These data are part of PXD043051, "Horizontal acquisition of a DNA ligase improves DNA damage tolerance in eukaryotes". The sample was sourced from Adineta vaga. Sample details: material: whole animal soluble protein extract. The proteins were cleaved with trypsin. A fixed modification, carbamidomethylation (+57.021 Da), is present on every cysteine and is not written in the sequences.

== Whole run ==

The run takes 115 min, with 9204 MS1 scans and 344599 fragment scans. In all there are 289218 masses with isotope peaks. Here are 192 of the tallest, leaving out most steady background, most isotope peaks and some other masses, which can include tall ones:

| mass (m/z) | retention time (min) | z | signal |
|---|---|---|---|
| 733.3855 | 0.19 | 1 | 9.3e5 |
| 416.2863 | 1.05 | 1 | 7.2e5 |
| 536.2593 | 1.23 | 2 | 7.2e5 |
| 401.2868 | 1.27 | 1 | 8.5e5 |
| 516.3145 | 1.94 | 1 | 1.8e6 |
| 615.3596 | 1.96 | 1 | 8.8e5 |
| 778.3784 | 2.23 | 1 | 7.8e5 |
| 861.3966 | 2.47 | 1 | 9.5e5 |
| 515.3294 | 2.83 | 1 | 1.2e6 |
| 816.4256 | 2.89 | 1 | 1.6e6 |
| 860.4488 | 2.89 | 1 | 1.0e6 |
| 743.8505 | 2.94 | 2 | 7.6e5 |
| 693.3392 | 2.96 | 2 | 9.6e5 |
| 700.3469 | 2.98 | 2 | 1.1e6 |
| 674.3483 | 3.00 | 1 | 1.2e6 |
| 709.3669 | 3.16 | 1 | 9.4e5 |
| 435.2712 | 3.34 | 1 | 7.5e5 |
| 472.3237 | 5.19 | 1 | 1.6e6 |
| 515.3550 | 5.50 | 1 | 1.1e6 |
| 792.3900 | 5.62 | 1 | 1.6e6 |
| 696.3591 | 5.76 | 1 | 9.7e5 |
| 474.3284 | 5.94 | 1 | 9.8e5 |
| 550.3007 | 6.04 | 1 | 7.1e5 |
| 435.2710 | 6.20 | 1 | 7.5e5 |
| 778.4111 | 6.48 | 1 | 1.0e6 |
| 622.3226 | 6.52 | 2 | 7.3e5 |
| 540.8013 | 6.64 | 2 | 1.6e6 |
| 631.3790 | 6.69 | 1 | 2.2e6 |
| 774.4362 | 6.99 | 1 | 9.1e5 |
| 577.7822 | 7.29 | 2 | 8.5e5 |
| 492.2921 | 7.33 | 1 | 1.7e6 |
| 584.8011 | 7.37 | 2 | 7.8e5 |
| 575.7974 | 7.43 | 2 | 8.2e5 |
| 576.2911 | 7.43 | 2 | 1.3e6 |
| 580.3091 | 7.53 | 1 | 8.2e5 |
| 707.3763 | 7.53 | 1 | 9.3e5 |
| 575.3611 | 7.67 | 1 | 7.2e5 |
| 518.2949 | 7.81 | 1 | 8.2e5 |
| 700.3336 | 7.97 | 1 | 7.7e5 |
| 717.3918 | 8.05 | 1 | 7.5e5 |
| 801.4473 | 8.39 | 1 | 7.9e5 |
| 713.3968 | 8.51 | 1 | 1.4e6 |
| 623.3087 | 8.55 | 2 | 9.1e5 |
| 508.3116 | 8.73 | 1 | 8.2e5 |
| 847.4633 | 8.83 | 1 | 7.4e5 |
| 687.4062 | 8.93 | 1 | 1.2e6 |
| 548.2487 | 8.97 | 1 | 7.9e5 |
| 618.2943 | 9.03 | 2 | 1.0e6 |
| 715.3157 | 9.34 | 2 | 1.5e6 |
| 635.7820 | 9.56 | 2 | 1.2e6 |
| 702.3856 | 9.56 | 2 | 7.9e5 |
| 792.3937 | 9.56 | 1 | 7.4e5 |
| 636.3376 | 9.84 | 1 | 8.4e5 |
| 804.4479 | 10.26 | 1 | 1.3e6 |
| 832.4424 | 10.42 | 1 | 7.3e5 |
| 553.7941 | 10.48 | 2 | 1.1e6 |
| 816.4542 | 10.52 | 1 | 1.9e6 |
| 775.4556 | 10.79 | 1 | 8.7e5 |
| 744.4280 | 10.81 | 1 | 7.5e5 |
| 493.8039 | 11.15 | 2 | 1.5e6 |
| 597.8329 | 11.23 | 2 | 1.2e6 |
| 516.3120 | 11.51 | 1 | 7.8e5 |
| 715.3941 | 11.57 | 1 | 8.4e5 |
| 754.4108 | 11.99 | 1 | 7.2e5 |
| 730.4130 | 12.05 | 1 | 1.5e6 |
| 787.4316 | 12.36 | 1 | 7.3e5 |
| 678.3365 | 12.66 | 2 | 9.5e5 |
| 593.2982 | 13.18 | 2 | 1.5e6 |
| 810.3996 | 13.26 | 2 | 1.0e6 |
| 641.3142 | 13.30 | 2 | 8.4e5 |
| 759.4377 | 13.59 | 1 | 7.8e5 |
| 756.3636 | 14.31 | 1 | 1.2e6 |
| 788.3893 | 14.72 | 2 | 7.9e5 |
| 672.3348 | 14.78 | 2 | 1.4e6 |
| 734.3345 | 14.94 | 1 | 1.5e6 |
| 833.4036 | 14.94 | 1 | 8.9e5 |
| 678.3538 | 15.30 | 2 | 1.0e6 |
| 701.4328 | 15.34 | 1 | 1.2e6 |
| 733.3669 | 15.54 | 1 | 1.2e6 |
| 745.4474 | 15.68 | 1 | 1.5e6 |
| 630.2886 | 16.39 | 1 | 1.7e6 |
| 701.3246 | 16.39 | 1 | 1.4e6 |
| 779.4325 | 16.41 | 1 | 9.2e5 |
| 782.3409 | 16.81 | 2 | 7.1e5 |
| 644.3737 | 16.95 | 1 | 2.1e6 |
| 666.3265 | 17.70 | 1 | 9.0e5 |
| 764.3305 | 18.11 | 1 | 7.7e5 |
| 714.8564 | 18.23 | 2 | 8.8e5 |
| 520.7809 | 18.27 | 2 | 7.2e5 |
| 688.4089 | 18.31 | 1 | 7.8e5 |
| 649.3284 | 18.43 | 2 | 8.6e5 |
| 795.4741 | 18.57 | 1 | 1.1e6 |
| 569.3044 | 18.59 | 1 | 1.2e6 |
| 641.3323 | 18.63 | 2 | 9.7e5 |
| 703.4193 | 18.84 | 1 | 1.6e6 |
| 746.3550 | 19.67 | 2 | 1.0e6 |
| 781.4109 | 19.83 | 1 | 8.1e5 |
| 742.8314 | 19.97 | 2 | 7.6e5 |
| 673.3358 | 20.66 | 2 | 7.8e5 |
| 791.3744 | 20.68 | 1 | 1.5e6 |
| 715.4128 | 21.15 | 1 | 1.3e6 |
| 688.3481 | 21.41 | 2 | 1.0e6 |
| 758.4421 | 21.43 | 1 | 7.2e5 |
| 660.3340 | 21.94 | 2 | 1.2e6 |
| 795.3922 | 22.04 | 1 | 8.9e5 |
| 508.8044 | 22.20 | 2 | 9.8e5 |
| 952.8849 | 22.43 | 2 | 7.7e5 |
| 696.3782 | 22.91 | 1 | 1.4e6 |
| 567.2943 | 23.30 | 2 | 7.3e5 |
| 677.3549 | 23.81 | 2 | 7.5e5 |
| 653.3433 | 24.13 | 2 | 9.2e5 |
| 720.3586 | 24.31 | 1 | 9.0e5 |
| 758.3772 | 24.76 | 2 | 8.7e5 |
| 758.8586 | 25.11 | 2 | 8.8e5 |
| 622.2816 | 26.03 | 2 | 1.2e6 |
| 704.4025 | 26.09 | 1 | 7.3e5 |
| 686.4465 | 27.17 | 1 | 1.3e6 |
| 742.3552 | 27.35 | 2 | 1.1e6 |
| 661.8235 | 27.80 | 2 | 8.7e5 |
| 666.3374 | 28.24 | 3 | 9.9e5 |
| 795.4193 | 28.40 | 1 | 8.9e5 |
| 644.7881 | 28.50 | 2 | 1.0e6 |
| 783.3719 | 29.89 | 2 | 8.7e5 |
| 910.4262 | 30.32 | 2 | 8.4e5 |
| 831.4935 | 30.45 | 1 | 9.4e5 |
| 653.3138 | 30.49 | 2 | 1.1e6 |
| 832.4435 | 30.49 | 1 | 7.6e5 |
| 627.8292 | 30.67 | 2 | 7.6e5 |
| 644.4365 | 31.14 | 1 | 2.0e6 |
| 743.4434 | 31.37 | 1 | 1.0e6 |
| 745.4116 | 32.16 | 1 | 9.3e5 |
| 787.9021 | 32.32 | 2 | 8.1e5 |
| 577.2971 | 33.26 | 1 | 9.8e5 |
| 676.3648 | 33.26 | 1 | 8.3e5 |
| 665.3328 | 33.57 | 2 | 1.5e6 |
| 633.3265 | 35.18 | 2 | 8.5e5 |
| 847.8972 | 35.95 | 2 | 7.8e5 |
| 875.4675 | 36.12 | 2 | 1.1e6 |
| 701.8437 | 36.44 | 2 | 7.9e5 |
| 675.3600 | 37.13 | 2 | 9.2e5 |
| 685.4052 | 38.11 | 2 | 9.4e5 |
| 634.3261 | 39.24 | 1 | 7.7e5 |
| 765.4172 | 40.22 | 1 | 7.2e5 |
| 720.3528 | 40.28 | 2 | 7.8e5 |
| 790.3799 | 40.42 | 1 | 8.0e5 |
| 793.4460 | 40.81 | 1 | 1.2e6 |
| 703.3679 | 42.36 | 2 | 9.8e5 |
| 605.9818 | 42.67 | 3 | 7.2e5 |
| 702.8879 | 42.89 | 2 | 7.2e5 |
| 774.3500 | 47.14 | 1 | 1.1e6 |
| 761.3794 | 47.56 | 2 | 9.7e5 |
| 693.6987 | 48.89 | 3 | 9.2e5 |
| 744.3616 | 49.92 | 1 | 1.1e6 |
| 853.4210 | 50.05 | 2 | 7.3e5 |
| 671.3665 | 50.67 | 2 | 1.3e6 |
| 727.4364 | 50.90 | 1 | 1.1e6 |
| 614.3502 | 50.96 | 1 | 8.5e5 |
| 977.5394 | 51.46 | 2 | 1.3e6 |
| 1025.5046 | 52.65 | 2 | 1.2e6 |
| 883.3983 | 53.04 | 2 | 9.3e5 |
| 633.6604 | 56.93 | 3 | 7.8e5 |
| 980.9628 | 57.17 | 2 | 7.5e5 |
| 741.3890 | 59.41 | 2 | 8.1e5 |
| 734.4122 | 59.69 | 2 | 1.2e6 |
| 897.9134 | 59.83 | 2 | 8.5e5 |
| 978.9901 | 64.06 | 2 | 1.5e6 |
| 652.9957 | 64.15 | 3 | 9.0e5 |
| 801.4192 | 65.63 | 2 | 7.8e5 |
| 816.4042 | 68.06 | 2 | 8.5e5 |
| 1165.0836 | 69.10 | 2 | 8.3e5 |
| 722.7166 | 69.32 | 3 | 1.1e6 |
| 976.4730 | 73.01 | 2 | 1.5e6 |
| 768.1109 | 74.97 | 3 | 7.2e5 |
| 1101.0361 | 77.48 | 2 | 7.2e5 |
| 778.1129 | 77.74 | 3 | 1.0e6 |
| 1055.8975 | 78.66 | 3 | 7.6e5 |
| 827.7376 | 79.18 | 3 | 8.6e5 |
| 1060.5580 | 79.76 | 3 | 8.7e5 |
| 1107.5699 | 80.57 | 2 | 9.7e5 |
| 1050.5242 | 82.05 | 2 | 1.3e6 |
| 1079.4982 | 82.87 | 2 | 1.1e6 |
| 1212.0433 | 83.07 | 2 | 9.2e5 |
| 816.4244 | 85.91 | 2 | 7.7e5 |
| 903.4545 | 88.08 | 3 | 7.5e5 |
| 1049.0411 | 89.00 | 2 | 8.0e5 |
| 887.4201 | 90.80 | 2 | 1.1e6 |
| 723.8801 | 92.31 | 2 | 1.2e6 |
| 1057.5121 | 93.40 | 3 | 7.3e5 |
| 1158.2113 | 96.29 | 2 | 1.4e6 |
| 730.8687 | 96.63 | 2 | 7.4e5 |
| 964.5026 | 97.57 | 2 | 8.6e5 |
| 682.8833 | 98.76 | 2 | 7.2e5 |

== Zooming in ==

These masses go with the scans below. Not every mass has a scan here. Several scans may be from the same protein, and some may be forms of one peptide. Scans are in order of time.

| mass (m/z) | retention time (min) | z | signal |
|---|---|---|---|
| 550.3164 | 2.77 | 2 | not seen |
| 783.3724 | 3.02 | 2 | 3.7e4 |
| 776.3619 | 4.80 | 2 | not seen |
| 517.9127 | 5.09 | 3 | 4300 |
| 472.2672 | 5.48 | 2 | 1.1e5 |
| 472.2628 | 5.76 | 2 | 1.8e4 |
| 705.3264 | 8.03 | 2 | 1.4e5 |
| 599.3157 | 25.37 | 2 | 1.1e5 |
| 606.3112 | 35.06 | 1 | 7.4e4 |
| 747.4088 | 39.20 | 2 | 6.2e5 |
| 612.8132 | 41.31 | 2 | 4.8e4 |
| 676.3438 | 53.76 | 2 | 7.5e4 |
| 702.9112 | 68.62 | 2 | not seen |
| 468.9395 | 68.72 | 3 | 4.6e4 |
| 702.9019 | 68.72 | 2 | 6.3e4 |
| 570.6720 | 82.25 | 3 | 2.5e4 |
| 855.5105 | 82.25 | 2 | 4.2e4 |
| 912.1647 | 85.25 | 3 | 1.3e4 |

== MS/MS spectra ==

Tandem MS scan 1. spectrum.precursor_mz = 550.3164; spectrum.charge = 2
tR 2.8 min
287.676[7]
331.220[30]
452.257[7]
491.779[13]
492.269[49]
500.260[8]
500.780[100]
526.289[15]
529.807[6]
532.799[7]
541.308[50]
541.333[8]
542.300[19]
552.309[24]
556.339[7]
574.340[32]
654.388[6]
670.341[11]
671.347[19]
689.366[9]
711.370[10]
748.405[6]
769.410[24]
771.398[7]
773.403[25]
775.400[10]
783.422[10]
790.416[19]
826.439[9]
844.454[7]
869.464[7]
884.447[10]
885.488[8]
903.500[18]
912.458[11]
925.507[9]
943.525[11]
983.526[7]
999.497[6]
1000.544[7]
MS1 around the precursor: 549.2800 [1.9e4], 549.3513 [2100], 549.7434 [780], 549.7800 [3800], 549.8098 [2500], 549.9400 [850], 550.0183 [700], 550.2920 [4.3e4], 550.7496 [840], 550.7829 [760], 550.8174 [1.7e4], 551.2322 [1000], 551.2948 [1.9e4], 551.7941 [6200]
Labelled peaks: 331.22 (y2), 574.34 (y4), 287.68 (y4 2+), 689.37 (y5), 790.42 (y6), 903.50 (y7), 452.26 (y7 2+), 1000.54 (y8), 500.78 (y8 2+), 526.29 (b5), 654.39 (b6), 769.41 (b7), 925.51 (b8), 556.34 (y4-H2O), 671.35 (y5-H2O), 773.40 (y6-NH3), 885.49 (y7-H2O), 983.53 (y8-NH3), 491.78 (y8-H2O 2+), 492.27 (y8-NH3 2+), 541.31 (precursor-H2O 2+), 670.34 (internal-PLTDKD)
Ranking:
1) VPLTDKDRR [99%]

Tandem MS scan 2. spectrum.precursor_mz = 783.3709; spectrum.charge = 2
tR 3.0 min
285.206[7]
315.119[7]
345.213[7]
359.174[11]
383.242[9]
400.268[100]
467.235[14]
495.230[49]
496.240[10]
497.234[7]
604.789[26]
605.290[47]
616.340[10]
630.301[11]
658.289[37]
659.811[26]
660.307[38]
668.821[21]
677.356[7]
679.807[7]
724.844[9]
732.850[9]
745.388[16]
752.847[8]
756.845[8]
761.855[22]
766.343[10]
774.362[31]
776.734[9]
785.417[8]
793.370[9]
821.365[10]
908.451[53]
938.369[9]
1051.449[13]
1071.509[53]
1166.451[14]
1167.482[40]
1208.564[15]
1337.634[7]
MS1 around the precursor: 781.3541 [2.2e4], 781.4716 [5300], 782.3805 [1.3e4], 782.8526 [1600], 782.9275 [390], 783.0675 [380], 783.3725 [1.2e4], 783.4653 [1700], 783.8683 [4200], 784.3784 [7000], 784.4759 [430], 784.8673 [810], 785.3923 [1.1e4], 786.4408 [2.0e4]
Labelled peaks: 400.27 (y3), 616.34 (y5), 745.39 (y6), 908.45 (y7), 1071.51 (y8), 1208.56 (y9), 604.79 (y9 2+), 668.82 (y10 2+), 732.85 (y11 2+), 495.23 (b4), 658.29 (b5), 821.37 (b6), 1051.45 (b8), 285.21 (y2-H2O), 383.24 (y3-NH3), 659.81 (y10-H2O 2+), 660.31 (y10-NH3 2+), 467.24 (a4), 630.30 (a5), 774.36 (precursor-H2O 2+)
Ranking:
1) TQQHYYETDPKR [99%]

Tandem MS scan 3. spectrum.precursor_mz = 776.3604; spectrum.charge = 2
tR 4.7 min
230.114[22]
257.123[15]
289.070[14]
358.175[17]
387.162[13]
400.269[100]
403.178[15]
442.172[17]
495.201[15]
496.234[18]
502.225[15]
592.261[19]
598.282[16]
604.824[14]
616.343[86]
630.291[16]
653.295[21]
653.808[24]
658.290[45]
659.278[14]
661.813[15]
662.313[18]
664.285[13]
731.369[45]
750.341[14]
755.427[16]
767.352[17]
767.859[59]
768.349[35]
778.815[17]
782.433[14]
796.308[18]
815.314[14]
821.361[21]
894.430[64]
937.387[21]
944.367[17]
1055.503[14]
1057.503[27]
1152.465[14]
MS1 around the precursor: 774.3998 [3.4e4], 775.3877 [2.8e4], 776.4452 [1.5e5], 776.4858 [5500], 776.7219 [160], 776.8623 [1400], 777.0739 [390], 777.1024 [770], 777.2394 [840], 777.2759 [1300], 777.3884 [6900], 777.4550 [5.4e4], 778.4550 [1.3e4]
Labelled peaks: 400.27 (y3), 616.34 (y5), 731.37 (y6), 894.43 (y7), 1057.50 (y8), 661.81 (y10 2+), 230.11 (b2), 358.18 (b3), 658.29 (b5), 821.36 (b6), 1152.47 (b9), 653.30 (y10-NH3 2+), 767.35 (precursor-H2O 2+), 767.86 (precursor-NH3 2+), 662.31 (y10 2+ M+1)
Ranking:
1) TQQHYYDTDPKR [99%]

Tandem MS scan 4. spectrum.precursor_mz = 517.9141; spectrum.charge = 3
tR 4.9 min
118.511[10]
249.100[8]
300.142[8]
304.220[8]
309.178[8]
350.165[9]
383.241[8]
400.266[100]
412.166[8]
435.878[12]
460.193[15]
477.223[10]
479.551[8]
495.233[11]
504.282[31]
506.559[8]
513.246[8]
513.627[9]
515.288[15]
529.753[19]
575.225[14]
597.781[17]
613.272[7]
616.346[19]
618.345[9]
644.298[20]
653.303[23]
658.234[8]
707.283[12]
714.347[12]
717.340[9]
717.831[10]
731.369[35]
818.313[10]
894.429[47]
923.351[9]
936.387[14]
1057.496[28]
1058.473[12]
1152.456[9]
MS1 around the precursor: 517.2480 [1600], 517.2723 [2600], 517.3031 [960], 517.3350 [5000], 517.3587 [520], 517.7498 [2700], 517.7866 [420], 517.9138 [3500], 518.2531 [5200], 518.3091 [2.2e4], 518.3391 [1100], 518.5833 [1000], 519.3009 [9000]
Same neutral mass as scan 3, in a different charge state and at about the same time. Recurring here: scan 3's b9, y3, y5, y6, y7 and y8.
Labelled peaks: 400.27 (y3), 515.29 (y4), 616.35 (y5), 731.37 (y6), 894.43 (y7), 1057.50 (y8), 597.78 (y9 2+), 495.23 (b4), 936.39 (b7), 1152.46 (b9), 383.24 (y3-NH3), 714.35 (y6-NH3), 653.30 (y10-NH3 2+), 477.22 (b4-H2O)
Ranking:
1) TQQHYYDTDPKR [99%]

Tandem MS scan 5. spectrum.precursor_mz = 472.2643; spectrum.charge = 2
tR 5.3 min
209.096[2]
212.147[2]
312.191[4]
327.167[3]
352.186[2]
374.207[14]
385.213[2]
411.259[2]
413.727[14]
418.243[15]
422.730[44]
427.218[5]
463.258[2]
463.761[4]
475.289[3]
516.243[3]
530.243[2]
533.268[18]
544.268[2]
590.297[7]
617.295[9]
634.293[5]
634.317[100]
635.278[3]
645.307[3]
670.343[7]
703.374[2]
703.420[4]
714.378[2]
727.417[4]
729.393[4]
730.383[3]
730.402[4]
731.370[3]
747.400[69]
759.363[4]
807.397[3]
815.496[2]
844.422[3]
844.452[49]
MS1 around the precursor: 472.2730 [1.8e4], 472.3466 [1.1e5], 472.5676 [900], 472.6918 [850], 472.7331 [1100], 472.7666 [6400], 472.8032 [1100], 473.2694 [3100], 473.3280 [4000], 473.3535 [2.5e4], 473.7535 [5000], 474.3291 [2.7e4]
Compared with scan 1, the neutral mass is about 156.10 Da lighter. Moved by the same mass, divided by the ion's charge: that scan's y4 to 418.24 (y3 here), y5 to 533.27 (y4 here), y6 to 634.32 (y5 here), y7 to 747.40 (y6 here), y7 2+ to 374.21 (y6 2+ here).
Labelled peaks: 418.24 (y3), 533.27 (y4), 634.32 (y5), 747.40 (y6), 374.21 (y6 2+), 844.45 (y7), 422.73 (y7 2+), 411.26 (b4), 385.21 (b7 2+), 516.24 (y4-NH3), 617.30 (y5-NH3), 729.39 (y6-H2O), 413.73 (y7-H2O 2+), 463.26 (precursor-H2O 2+), 312.19 (internal-PLT), 427.22 (internal-PLTD), 670.34 (internal-PLTDKD)
Ranking:
1) VPLTDKDR [99%]

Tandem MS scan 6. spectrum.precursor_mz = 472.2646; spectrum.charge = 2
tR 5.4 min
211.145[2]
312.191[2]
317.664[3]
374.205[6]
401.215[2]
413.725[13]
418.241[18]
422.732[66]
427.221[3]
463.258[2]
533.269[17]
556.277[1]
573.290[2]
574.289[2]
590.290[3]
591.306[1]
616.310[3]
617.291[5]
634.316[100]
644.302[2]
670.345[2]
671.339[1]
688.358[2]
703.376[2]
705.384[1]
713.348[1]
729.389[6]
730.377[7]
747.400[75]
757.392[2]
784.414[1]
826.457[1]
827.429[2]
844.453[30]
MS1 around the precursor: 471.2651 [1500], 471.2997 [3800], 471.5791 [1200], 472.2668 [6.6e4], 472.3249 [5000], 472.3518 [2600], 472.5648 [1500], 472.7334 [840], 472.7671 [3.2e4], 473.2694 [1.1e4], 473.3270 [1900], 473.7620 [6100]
The same precursor as scan 5 and at about the same time. The peaks in common include that scan's y3, y4, y5, y6, y6 2+, y7 and y7 2+.
Labelled peaks: 418.24 (y3), 533.27 (y4), 634.32 (y5), 317.66 (y5 2+), 747.40 (y6), 374.21 (y6 2+), 844.45 (y7), 422.73 (y7 2+), 401.22 (y3-NH3), 616.31 (y5-H2O), 617.29 (y5-NH3), 729.39 (y6-H2O), 730.38 (y6-NH3), 827.43 (y7-NH3), 413.73 (y7-H2O 2+), 463.26 (precursor-H2O 2+), 211.15 (internal-PL), 312.19 (internal-PLT), 427.22 (internal-PLTD), 670.35 (internal-PLTDKD)
Ranking:
1) VPLTDKDR [99%]

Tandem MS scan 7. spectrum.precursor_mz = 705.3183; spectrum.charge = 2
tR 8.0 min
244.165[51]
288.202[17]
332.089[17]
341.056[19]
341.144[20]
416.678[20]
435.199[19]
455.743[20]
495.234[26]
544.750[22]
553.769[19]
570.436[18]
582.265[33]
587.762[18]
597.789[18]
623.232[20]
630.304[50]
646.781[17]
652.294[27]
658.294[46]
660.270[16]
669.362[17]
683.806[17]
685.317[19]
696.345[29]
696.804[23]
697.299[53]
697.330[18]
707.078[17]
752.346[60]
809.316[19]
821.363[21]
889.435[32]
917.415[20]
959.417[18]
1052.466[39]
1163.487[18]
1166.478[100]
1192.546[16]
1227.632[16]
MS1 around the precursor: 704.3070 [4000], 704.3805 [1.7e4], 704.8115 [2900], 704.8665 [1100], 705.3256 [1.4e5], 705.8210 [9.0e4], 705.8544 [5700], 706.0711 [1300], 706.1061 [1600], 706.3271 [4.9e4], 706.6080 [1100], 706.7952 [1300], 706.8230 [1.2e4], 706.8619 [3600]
Compared with scan 2, the neutral mass is about 156.11 Da lighter. Shared peaks include that scan's b4, b5 and b6. Moved by the same mass: scan 2's y3 to 244.17 (y2 here), y7 to 752.35 (y6 here), y9 to 1052.47 (y8 here).
Labelled peaks: 244.17 (y2), 752.35 (y6), 1052.47 (y8), 495.23 (b4), 658.29 (b5), 821.36 (b6), 1166.48 (b9), 1163.49 (y9-NH3), 341.14 (b3-NH3), 630.30 (a5), 696.80 (precursor-NH3 2+)
Ranking:
1) TQQHYYETDPK [99%]

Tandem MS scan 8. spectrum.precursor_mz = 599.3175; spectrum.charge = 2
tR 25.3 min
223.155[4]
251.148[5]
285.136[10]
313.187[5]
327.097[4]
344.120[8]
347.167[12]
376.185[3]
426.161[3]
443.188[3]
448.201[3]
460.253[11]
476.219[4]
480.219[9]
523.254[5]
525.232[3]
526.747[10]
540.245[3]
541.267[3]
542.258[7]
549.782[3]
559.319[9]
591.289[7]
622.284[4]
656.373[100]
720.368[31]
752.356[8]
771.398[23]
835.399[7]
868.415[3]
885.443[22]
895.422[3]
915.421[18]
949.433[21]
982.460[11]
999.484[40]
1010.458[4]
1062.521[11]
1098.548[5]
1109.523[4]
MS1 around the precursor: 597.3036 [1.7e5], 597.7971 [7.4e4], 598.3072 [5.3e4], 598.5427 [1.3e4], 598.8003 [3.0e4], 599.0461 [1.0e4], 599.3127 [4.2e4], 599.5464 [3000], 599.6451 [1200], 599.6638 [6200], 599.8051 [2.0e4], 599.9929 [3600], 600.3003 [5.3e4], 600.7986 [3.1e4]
Labelled peaks: 347.17 (y3), 460.25 (y4), 559.32 (y5), 656.37 (y6), 771.40 (y7), 885.44 (y8), 999.48 (y9), 1098.55 (y10), 549.78 (y10 2+), 313.19 (b3), 542.26 (b5), 868.42 (y8-NH3), 982.46 (y9-NH3), 541.27 (y10-NH3 2+), 525.23 (b5-NH3), 622.28 (b6-NH3), 720.37 (b7-H2O), 344.12 (internal-NND), 443.19 (internal-VNND)
Ranking:
1) VVNNDPVIGDR [99%]

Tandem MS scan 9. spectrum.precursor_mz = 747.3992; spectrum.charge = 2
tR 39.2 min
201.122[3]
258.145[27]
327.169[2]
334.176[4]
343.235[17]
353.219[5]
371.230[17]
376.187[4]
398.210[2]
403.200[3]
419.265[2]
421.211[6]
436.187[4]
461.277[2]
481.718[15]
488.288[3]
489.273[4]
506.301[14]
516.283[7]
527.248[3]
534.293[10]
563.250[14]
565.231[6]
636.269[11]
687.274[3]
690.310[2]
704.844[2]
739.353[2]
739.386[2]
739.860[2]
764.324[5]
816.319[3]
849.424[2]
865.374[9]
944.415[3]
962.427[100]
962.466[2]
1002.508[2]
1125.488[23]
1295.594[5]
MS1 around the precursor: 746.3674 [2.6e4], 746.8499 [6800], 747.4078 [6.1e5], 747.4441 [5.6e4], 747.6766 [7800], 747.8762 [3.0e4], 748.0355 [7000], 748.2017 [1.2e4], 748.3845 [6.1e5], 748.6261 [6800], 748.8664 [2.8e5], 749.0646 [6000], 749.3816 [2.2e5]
Labelled peaks: 849.42 (y7), 1002.51 (b8)
Ranking:
1) LREFVNNEAFVR [60%]
Probable second peptide in the scan: SLGLYPTQAECEK (2+, m/z 748.36): 201.12 (b2), 258.15 (b3), 371.23 (b4), 436.19 (y3), 534.29 (b5), 565.23 (y4), 636.27 (y5), 764.32 (y6), 865.37 (y7), 962.43 (y8), 1125.49 (y9), 1295.59 (y11)

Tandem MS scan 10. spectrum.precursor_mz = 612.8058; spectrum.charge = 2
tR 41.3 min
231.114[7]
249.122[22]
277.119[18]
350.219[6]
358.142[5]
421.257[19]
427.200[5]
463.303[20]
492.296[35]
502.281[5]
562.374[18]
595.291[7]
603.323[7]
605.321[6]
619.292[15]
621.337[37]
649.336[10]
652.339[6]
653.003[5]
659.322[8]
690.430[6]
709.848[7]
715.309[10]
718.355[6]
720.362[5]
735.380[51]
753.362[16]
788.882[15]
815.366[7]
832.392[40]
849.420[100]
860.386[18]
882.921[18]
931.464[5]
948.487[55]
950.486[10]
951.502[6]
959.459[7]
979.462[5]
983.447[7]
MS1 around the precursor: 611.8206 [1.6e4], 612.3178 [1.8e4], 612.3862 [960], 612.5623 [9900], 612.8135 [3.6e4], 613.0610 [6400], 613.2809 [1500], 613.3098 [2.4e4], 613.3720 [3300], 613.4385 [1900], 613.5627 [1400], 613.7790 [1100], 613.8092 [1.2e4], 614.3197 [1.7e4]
Labelled peaks: 421.26 (y3), 492.30 (y4), 621.34 (y5), 735.38 (y6), 849.42 (y7), 948.49 (y8), 277.12 (b2), 603.32 (y5-H2O), 718.36 (y6-NH3), 832.39 (y7-NH3), 931.46 (y8-NH3), 715.31 (b6-H2O), 249.12 (a2)
Ranking:
1) EFVNNEAFVR [99%]

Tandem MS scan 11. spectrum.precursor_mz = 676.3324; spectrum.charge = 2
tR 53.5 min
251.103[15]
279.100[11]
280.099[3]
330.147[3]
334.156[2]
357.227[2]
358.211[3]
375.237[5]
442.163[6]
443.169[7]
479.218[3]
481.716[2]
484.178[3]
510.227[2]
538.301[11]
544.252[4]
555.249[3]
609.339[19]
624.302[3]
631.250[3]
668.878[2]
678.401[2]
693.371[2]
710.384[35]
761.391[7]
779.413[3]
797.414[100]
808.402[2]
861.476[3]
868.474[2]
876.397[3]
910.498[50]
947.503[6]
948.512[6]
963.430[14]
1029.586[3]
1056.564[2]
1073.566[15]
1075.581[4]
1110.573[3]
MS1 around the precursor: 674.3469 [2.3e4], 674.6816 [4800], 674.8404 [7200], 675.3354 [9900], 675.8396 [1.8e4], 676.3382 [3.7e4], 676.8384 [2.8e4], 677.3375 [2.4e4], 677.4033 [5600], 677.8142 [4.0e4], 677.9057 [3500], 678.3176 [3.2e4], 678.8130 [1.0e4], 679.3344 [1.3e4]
Labelled peaks: 375.24 (y3), 538.30 (y4), 609.34 (y5), 710.38 (y6), 797.41 (y7), 910.50 (y8), 1073.57 (y9), 279.10 (b2), 442.16 (b3), 555.25 (b4), 357.23 (y3-H2O), 358.21 (y3-NH3), 779.41 (y7-H2O), 251.10 (a2)
Ranking:
1) DYYLSTAYTVR [99%]

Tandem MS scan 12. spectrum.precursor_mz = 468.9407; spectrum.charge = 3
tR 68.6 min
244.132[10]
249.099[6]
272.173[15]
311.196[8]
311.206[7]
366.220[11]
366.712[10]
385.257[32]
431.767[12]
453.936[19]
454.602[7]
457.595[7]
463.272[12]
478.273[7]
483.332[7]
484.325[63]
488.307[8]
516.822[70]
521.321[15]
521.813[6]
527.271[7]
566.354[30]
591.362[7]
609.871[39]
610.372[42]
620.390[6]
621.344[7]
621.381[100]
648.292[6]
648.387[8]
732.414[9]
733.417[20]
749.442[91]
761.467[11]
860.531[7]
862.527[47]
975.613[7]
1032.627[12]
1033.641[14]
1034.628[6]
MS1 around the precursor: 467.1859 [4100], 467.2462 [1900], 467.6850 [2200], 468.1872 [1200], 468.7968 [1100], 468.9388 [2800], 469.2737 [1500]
Labelled peaks: 272.17 (y2), 385.26 (y3), 484.33 (y4), 621.38 (y5), 311.20 (y5 2+), 749.44 (y6), 862.53 (y7), 431.77 (y7 2+), 975.61 (y8), 488.31 (y8 2+), 1032.63 (y9), 516.82 (y9 2+), 566.35 (y10 2+), 609.87 (y11 2+), 732.41 (y6-NH3), 366.71 (y6-NH3 2+), 463.27 (precursor-NH3 3+), 244.13 (internal-SVG), 610.37 (y11 2+ M+1)
Ranking:
1) WSVGLLQHVLPR [99%]

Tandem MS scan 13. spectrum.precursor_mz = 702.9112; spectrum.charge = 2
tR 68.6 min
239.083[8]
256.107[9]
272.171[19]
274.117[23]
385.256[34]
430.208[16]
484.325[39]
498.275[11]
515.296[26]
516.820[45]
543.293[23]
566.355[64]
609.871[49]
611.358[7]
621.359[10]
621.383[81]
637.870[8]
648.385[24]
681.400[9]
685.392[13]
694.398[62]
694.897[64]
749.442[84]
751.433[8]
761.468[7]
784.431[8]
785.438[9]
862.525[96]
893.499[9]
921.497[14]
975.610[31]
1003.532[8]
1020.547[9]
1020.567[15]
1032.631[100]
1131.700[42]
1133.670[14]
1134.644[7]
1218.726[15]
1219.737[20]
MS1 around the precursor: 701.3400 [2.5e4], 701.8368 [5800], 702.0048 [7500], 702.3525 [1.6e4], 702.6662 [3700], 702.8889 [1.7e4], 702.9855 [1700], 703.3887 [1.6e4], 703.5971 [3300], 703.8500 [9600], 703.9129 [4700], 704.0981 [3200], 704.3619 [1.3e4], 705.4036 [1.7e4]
Same neutral mass as scan 12, at another charge and at about the same time. The peaks in common include that scan's y5, y6, y7, y8, y9, y9 2+, y10 2+ and y11 2+.
Labelled peaks: 272.17 (y2), 385.26 (y3), 484.33 (y4), 621.38 (y5), 749.44 (y6), 862.53 (y7), 975.61 (y8), 1032.63 (y9), 516.82 (y9 2+), 1131.70 (y10), 566.36 (y10 2+), 1218.73 (y11), 609.87 (y11 2+), 274.12 (b2), 430.21 (b4), 543.29 (b5), 784.43 (b7), 921.50 (b8), 1020.57 (b9), 256.11 (b2-H2O), 1003.53 (b9-NH3), 515.30 (a5), 893.50 (a8), 694.40 (precursor-NH3 2+), 694.90 (precursor-NH3 2+ M+1), 1219.74 (y11 M+1)
Ranking:
1) WSVGLLQHVLPR [99%]

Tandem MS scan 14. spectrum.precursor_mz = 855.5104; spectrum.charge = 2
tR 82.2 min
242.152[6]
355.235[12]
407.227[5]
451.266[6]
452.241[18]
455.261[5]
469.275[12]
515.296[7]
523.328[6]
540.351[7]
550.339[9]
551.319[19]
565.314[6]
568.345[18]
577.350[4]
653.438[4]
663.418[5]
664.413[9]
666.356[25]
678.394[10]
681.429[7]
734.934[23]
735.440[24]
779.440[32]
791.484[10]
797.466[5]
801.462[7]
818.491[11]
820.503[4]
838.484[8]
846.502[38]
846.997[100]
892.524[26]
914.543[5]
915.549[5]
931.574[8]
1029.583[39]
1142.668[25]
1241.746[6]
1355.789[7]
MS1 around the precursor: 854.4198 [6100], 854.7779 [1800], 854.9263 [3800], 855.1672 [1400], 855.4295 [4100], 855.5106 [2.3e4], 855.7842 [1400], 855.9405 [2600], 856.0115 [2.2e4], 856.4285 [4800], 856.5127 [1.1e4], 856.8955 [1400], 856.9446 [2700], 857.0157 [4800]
Labelled peaks: 565.31 (y4), 666.36 (y5), 779.44 (y6), 892.52 (y7), 1029.58 (y8), 515.30 (y8 2+), 1142.67 (y9), 1241.75 (y10), 1355.79 (y11), 678.39 (y11 2+), 734.93 (y12 2+), 791.48 (y13 2+), 242.15 (b2), 355.24 (b3), 469.28 (b4), 568.35 (b5), 681.43 (b6), 818.49 (b7), 931.57 (b8), 451.27 (b4-H2O), 550.34 (b5-H2O), 551.32 (b5-NH3), 663.42 (b6-H2O), 801.46 (b7-NH3), 914.54 (b8-NH3), 540.35 (a5), 653.44 (a6), 846.50 (precursor-H2O 2+), 847.00 (precursor-NH3 2+), 735.44 (y12 2+ M+1), 915.55 (b8-NH3 M+1)
Ranking:
1) QLLNVLHIITLYNR [99%]

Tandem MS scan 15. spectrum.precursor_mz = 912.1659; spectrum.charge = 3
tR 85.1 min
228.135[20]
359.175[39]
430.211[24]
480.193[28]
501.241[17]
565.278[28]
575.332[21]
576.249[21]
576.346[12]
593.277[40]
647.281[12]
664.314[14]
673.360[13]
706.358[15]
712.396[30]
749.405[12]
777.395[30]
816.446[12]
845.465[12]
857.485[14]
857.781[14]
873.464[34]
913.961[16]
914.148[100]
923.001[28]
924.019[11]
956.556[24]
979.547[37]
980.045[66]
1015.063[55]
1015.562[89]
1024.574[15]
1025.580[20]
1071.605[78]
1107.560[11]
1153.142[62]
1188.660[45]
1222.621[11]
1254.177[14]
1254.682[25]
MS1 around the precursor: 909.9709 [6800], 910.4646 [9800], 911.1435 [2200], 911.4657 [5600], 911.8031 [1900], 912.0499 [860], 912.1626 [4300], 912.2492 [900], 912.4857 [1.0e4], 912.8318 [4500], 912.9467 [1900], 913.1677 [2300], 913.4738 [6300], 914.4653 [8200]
Labelled peaks: 575.33 (y5), 712.40 (y6), 1024.57 (y9), 873.46 (y17 2+), 923.00 (y18 2+), 979.55 (y19 2+), 1015.06 (y20 2+), 1071.61 (y21 2+), 1153.14 (y22 2+), 1188.66 (y23 2+), 1254.18 (y24 2+), 228.14 (b2), 359.18 (b3), 430.21 (b4), 593.28 (b5), 706.36 (b6), 777.40 (b7), 576.25 (b5-NH3), 565.28 (a5), 749.41 (a7), 480.19 (internal-NMAY), 980.05 (y19 2+ M+1), 1015.56 (y20 2+ M+1), 1254.68 (y24 2+ M+1)
Ranking:
1) INMAYLAIVGSHAVNGVAQIHSDLLK [90%]

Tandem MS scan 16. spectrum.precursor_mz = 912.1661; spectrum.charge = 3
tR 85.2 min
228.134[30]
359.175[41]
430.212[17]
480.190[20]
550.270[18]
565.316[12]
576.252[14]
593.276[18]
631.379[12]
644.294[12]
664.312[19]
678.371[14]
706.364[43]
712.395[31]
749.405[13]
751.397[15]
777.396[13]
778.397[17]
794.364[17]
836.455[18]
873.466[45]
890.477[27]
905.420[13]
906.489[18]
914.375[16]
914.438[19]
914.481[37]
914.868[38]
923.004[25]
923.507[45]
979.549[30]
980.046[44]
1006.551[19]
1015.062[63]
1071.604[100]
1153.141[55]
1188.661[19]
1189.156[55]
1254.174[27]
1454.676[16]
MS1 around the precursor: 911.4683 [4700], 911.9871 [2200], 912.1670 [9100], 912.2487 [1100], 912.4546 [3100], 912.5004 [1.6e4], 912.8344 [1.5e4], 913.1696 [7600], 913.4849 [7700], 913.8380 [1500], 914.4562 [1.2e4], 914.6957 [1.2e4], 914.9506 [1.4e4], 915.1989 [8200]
Same precursor as scan 15 and at about the same time. Recurring here: scan 15's y17 2+, y18 2+, y19 2+, y20 2+, y21 2+, y22 2+, y23 2+ and y24 2+.
Labelled peaks: 712.40 (y6), 873.47 (y17 2+), 923.00 (y18 2+), 979.55 (y19 2+), 1015.06 (y20 2+), 1071.60 (y21 2+), 1153.14 (y22 2+), 1188.66 (y23 2+), 1254.17 (y24 2+), 228.13 (b2), 359.18 (b3), 430.21 (b4), 593.28 (b5), 706.36 (b6), 777.40 (b7), 890.48 (b8), 836.46 (y16-NH3 2+), 914.48 (y18-NH3 2+), 576.25 (b5-NH3), 749.41 (a7), 906.49 (precursor-NH3 3+), 480.19 (internal-NMAY), 923.51 (y18 2+ M+1), 980.05 (y19 2+ M+1)
Ranking:
1) INMAYLAIVGSHAVNGVAQIHSDLLK [90%]

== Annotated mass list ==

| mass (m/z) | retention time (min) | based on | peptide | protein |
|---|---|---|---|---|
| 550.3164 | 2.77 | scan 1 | VPLTDKDRR | a variant or close relative of Alpha-1,4 glucan phosphorylase (A0A814AX13) |
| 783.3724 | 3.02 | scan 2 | TQQHYYETDPKR | a variant or close relative of Alpha-1,4 glucan phosphorylase (A0A814AX13) |
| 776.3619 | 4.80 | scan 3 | TQQHYYDTDPKR | a variant or close relative of Alpha-1,4 glucan phosphorylase (A0A814AX13) |
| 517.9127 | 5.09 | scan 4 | TQQHYYDTDPKR | a variant or close relative of Alpha-1,4 glucan phosphorylase (A0A814AX13) |
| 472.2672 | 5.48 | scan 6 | VPLTDKDR | a variant or close relative of Alpha-1,4 glucan phosphorylase (A0A814AX13) |
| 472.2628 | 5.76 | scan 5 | VPLTDKDR | a variant or close relative of Alpha-1,4 glucan phosphorylase (A0A814AX13) |
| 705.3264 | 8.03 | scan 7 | TQQHYYETDPK | a variant or close relative of Alpha-1,4 glucan phosphorylase (A0A814AX13) |
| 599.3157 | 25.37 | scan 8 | VVNNDPVIGDR | a variant or close relative of Alpha-1,4 glucan phosphorylase (A0A814AX13) |
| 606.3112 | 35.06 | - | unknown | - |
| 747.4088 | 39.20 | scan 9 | LREFVNNEAFVR (uncertain) | a variant or close relative of Alpha-1,4 glucan phosphorylase (A0A814AX13), if the peptide is right |
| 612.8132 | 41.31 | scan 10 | EFVNNEAFVR | a variant or close relative of Alpha-1,4 glucan phosphorylase (A0A814AX13) |
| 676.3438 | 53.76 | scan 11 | DYYLSTAYTVR | a variant or close relative of Alpha-1,4 glucan phosphorylase (A0A814AX13) |
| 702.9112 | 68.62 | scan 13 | WSVGLLQHVLPR | a variant or close relative of Alpha-1,4 glucan phosphorylase (A0A814AX13) |
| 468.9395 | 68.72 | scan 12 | WSVGLLQHVLPR | a variant or close relative of Alpha-1,4 glucan phosphorylase (A0A814AX13) |
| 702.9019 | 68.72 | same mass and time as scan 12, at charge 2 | WSVGLLQHVLPR | a variant or close relative of Alpha-1,4 glucan phosphorylase (A0A814AX13) |
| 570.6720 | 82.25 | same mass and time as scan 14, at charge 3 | QLLNVLHIITLYNR | a variant or close relative of Alpha-1,4 glucan phosphorylase (A0A814AX13) |
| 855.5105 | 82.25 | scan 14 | QLLNVLHIITLYNR | a variant or close relative of Alpha-1,4 glucan phosphorylase (A0A814AX13) |
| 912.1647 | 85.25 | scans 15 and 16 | INMAYLAIVGSHAVNGVAQIHSDLLK | a variant or close relative of Alpha-1,4 glucan phosphorylase (A0A814AX13) |

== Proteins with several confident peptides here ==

- Scans 1, 2, 3, 4, 5, 6, 7, 8, 10, 11, 12, 13, 14, 15 and 16: 11 peptides of Alpha-1,4 glucan phosphorylase (EDS130_LOCUS19911, A0A814AX13, Adineta ricciae) or of its close relatives. Scan 9 may belong here too.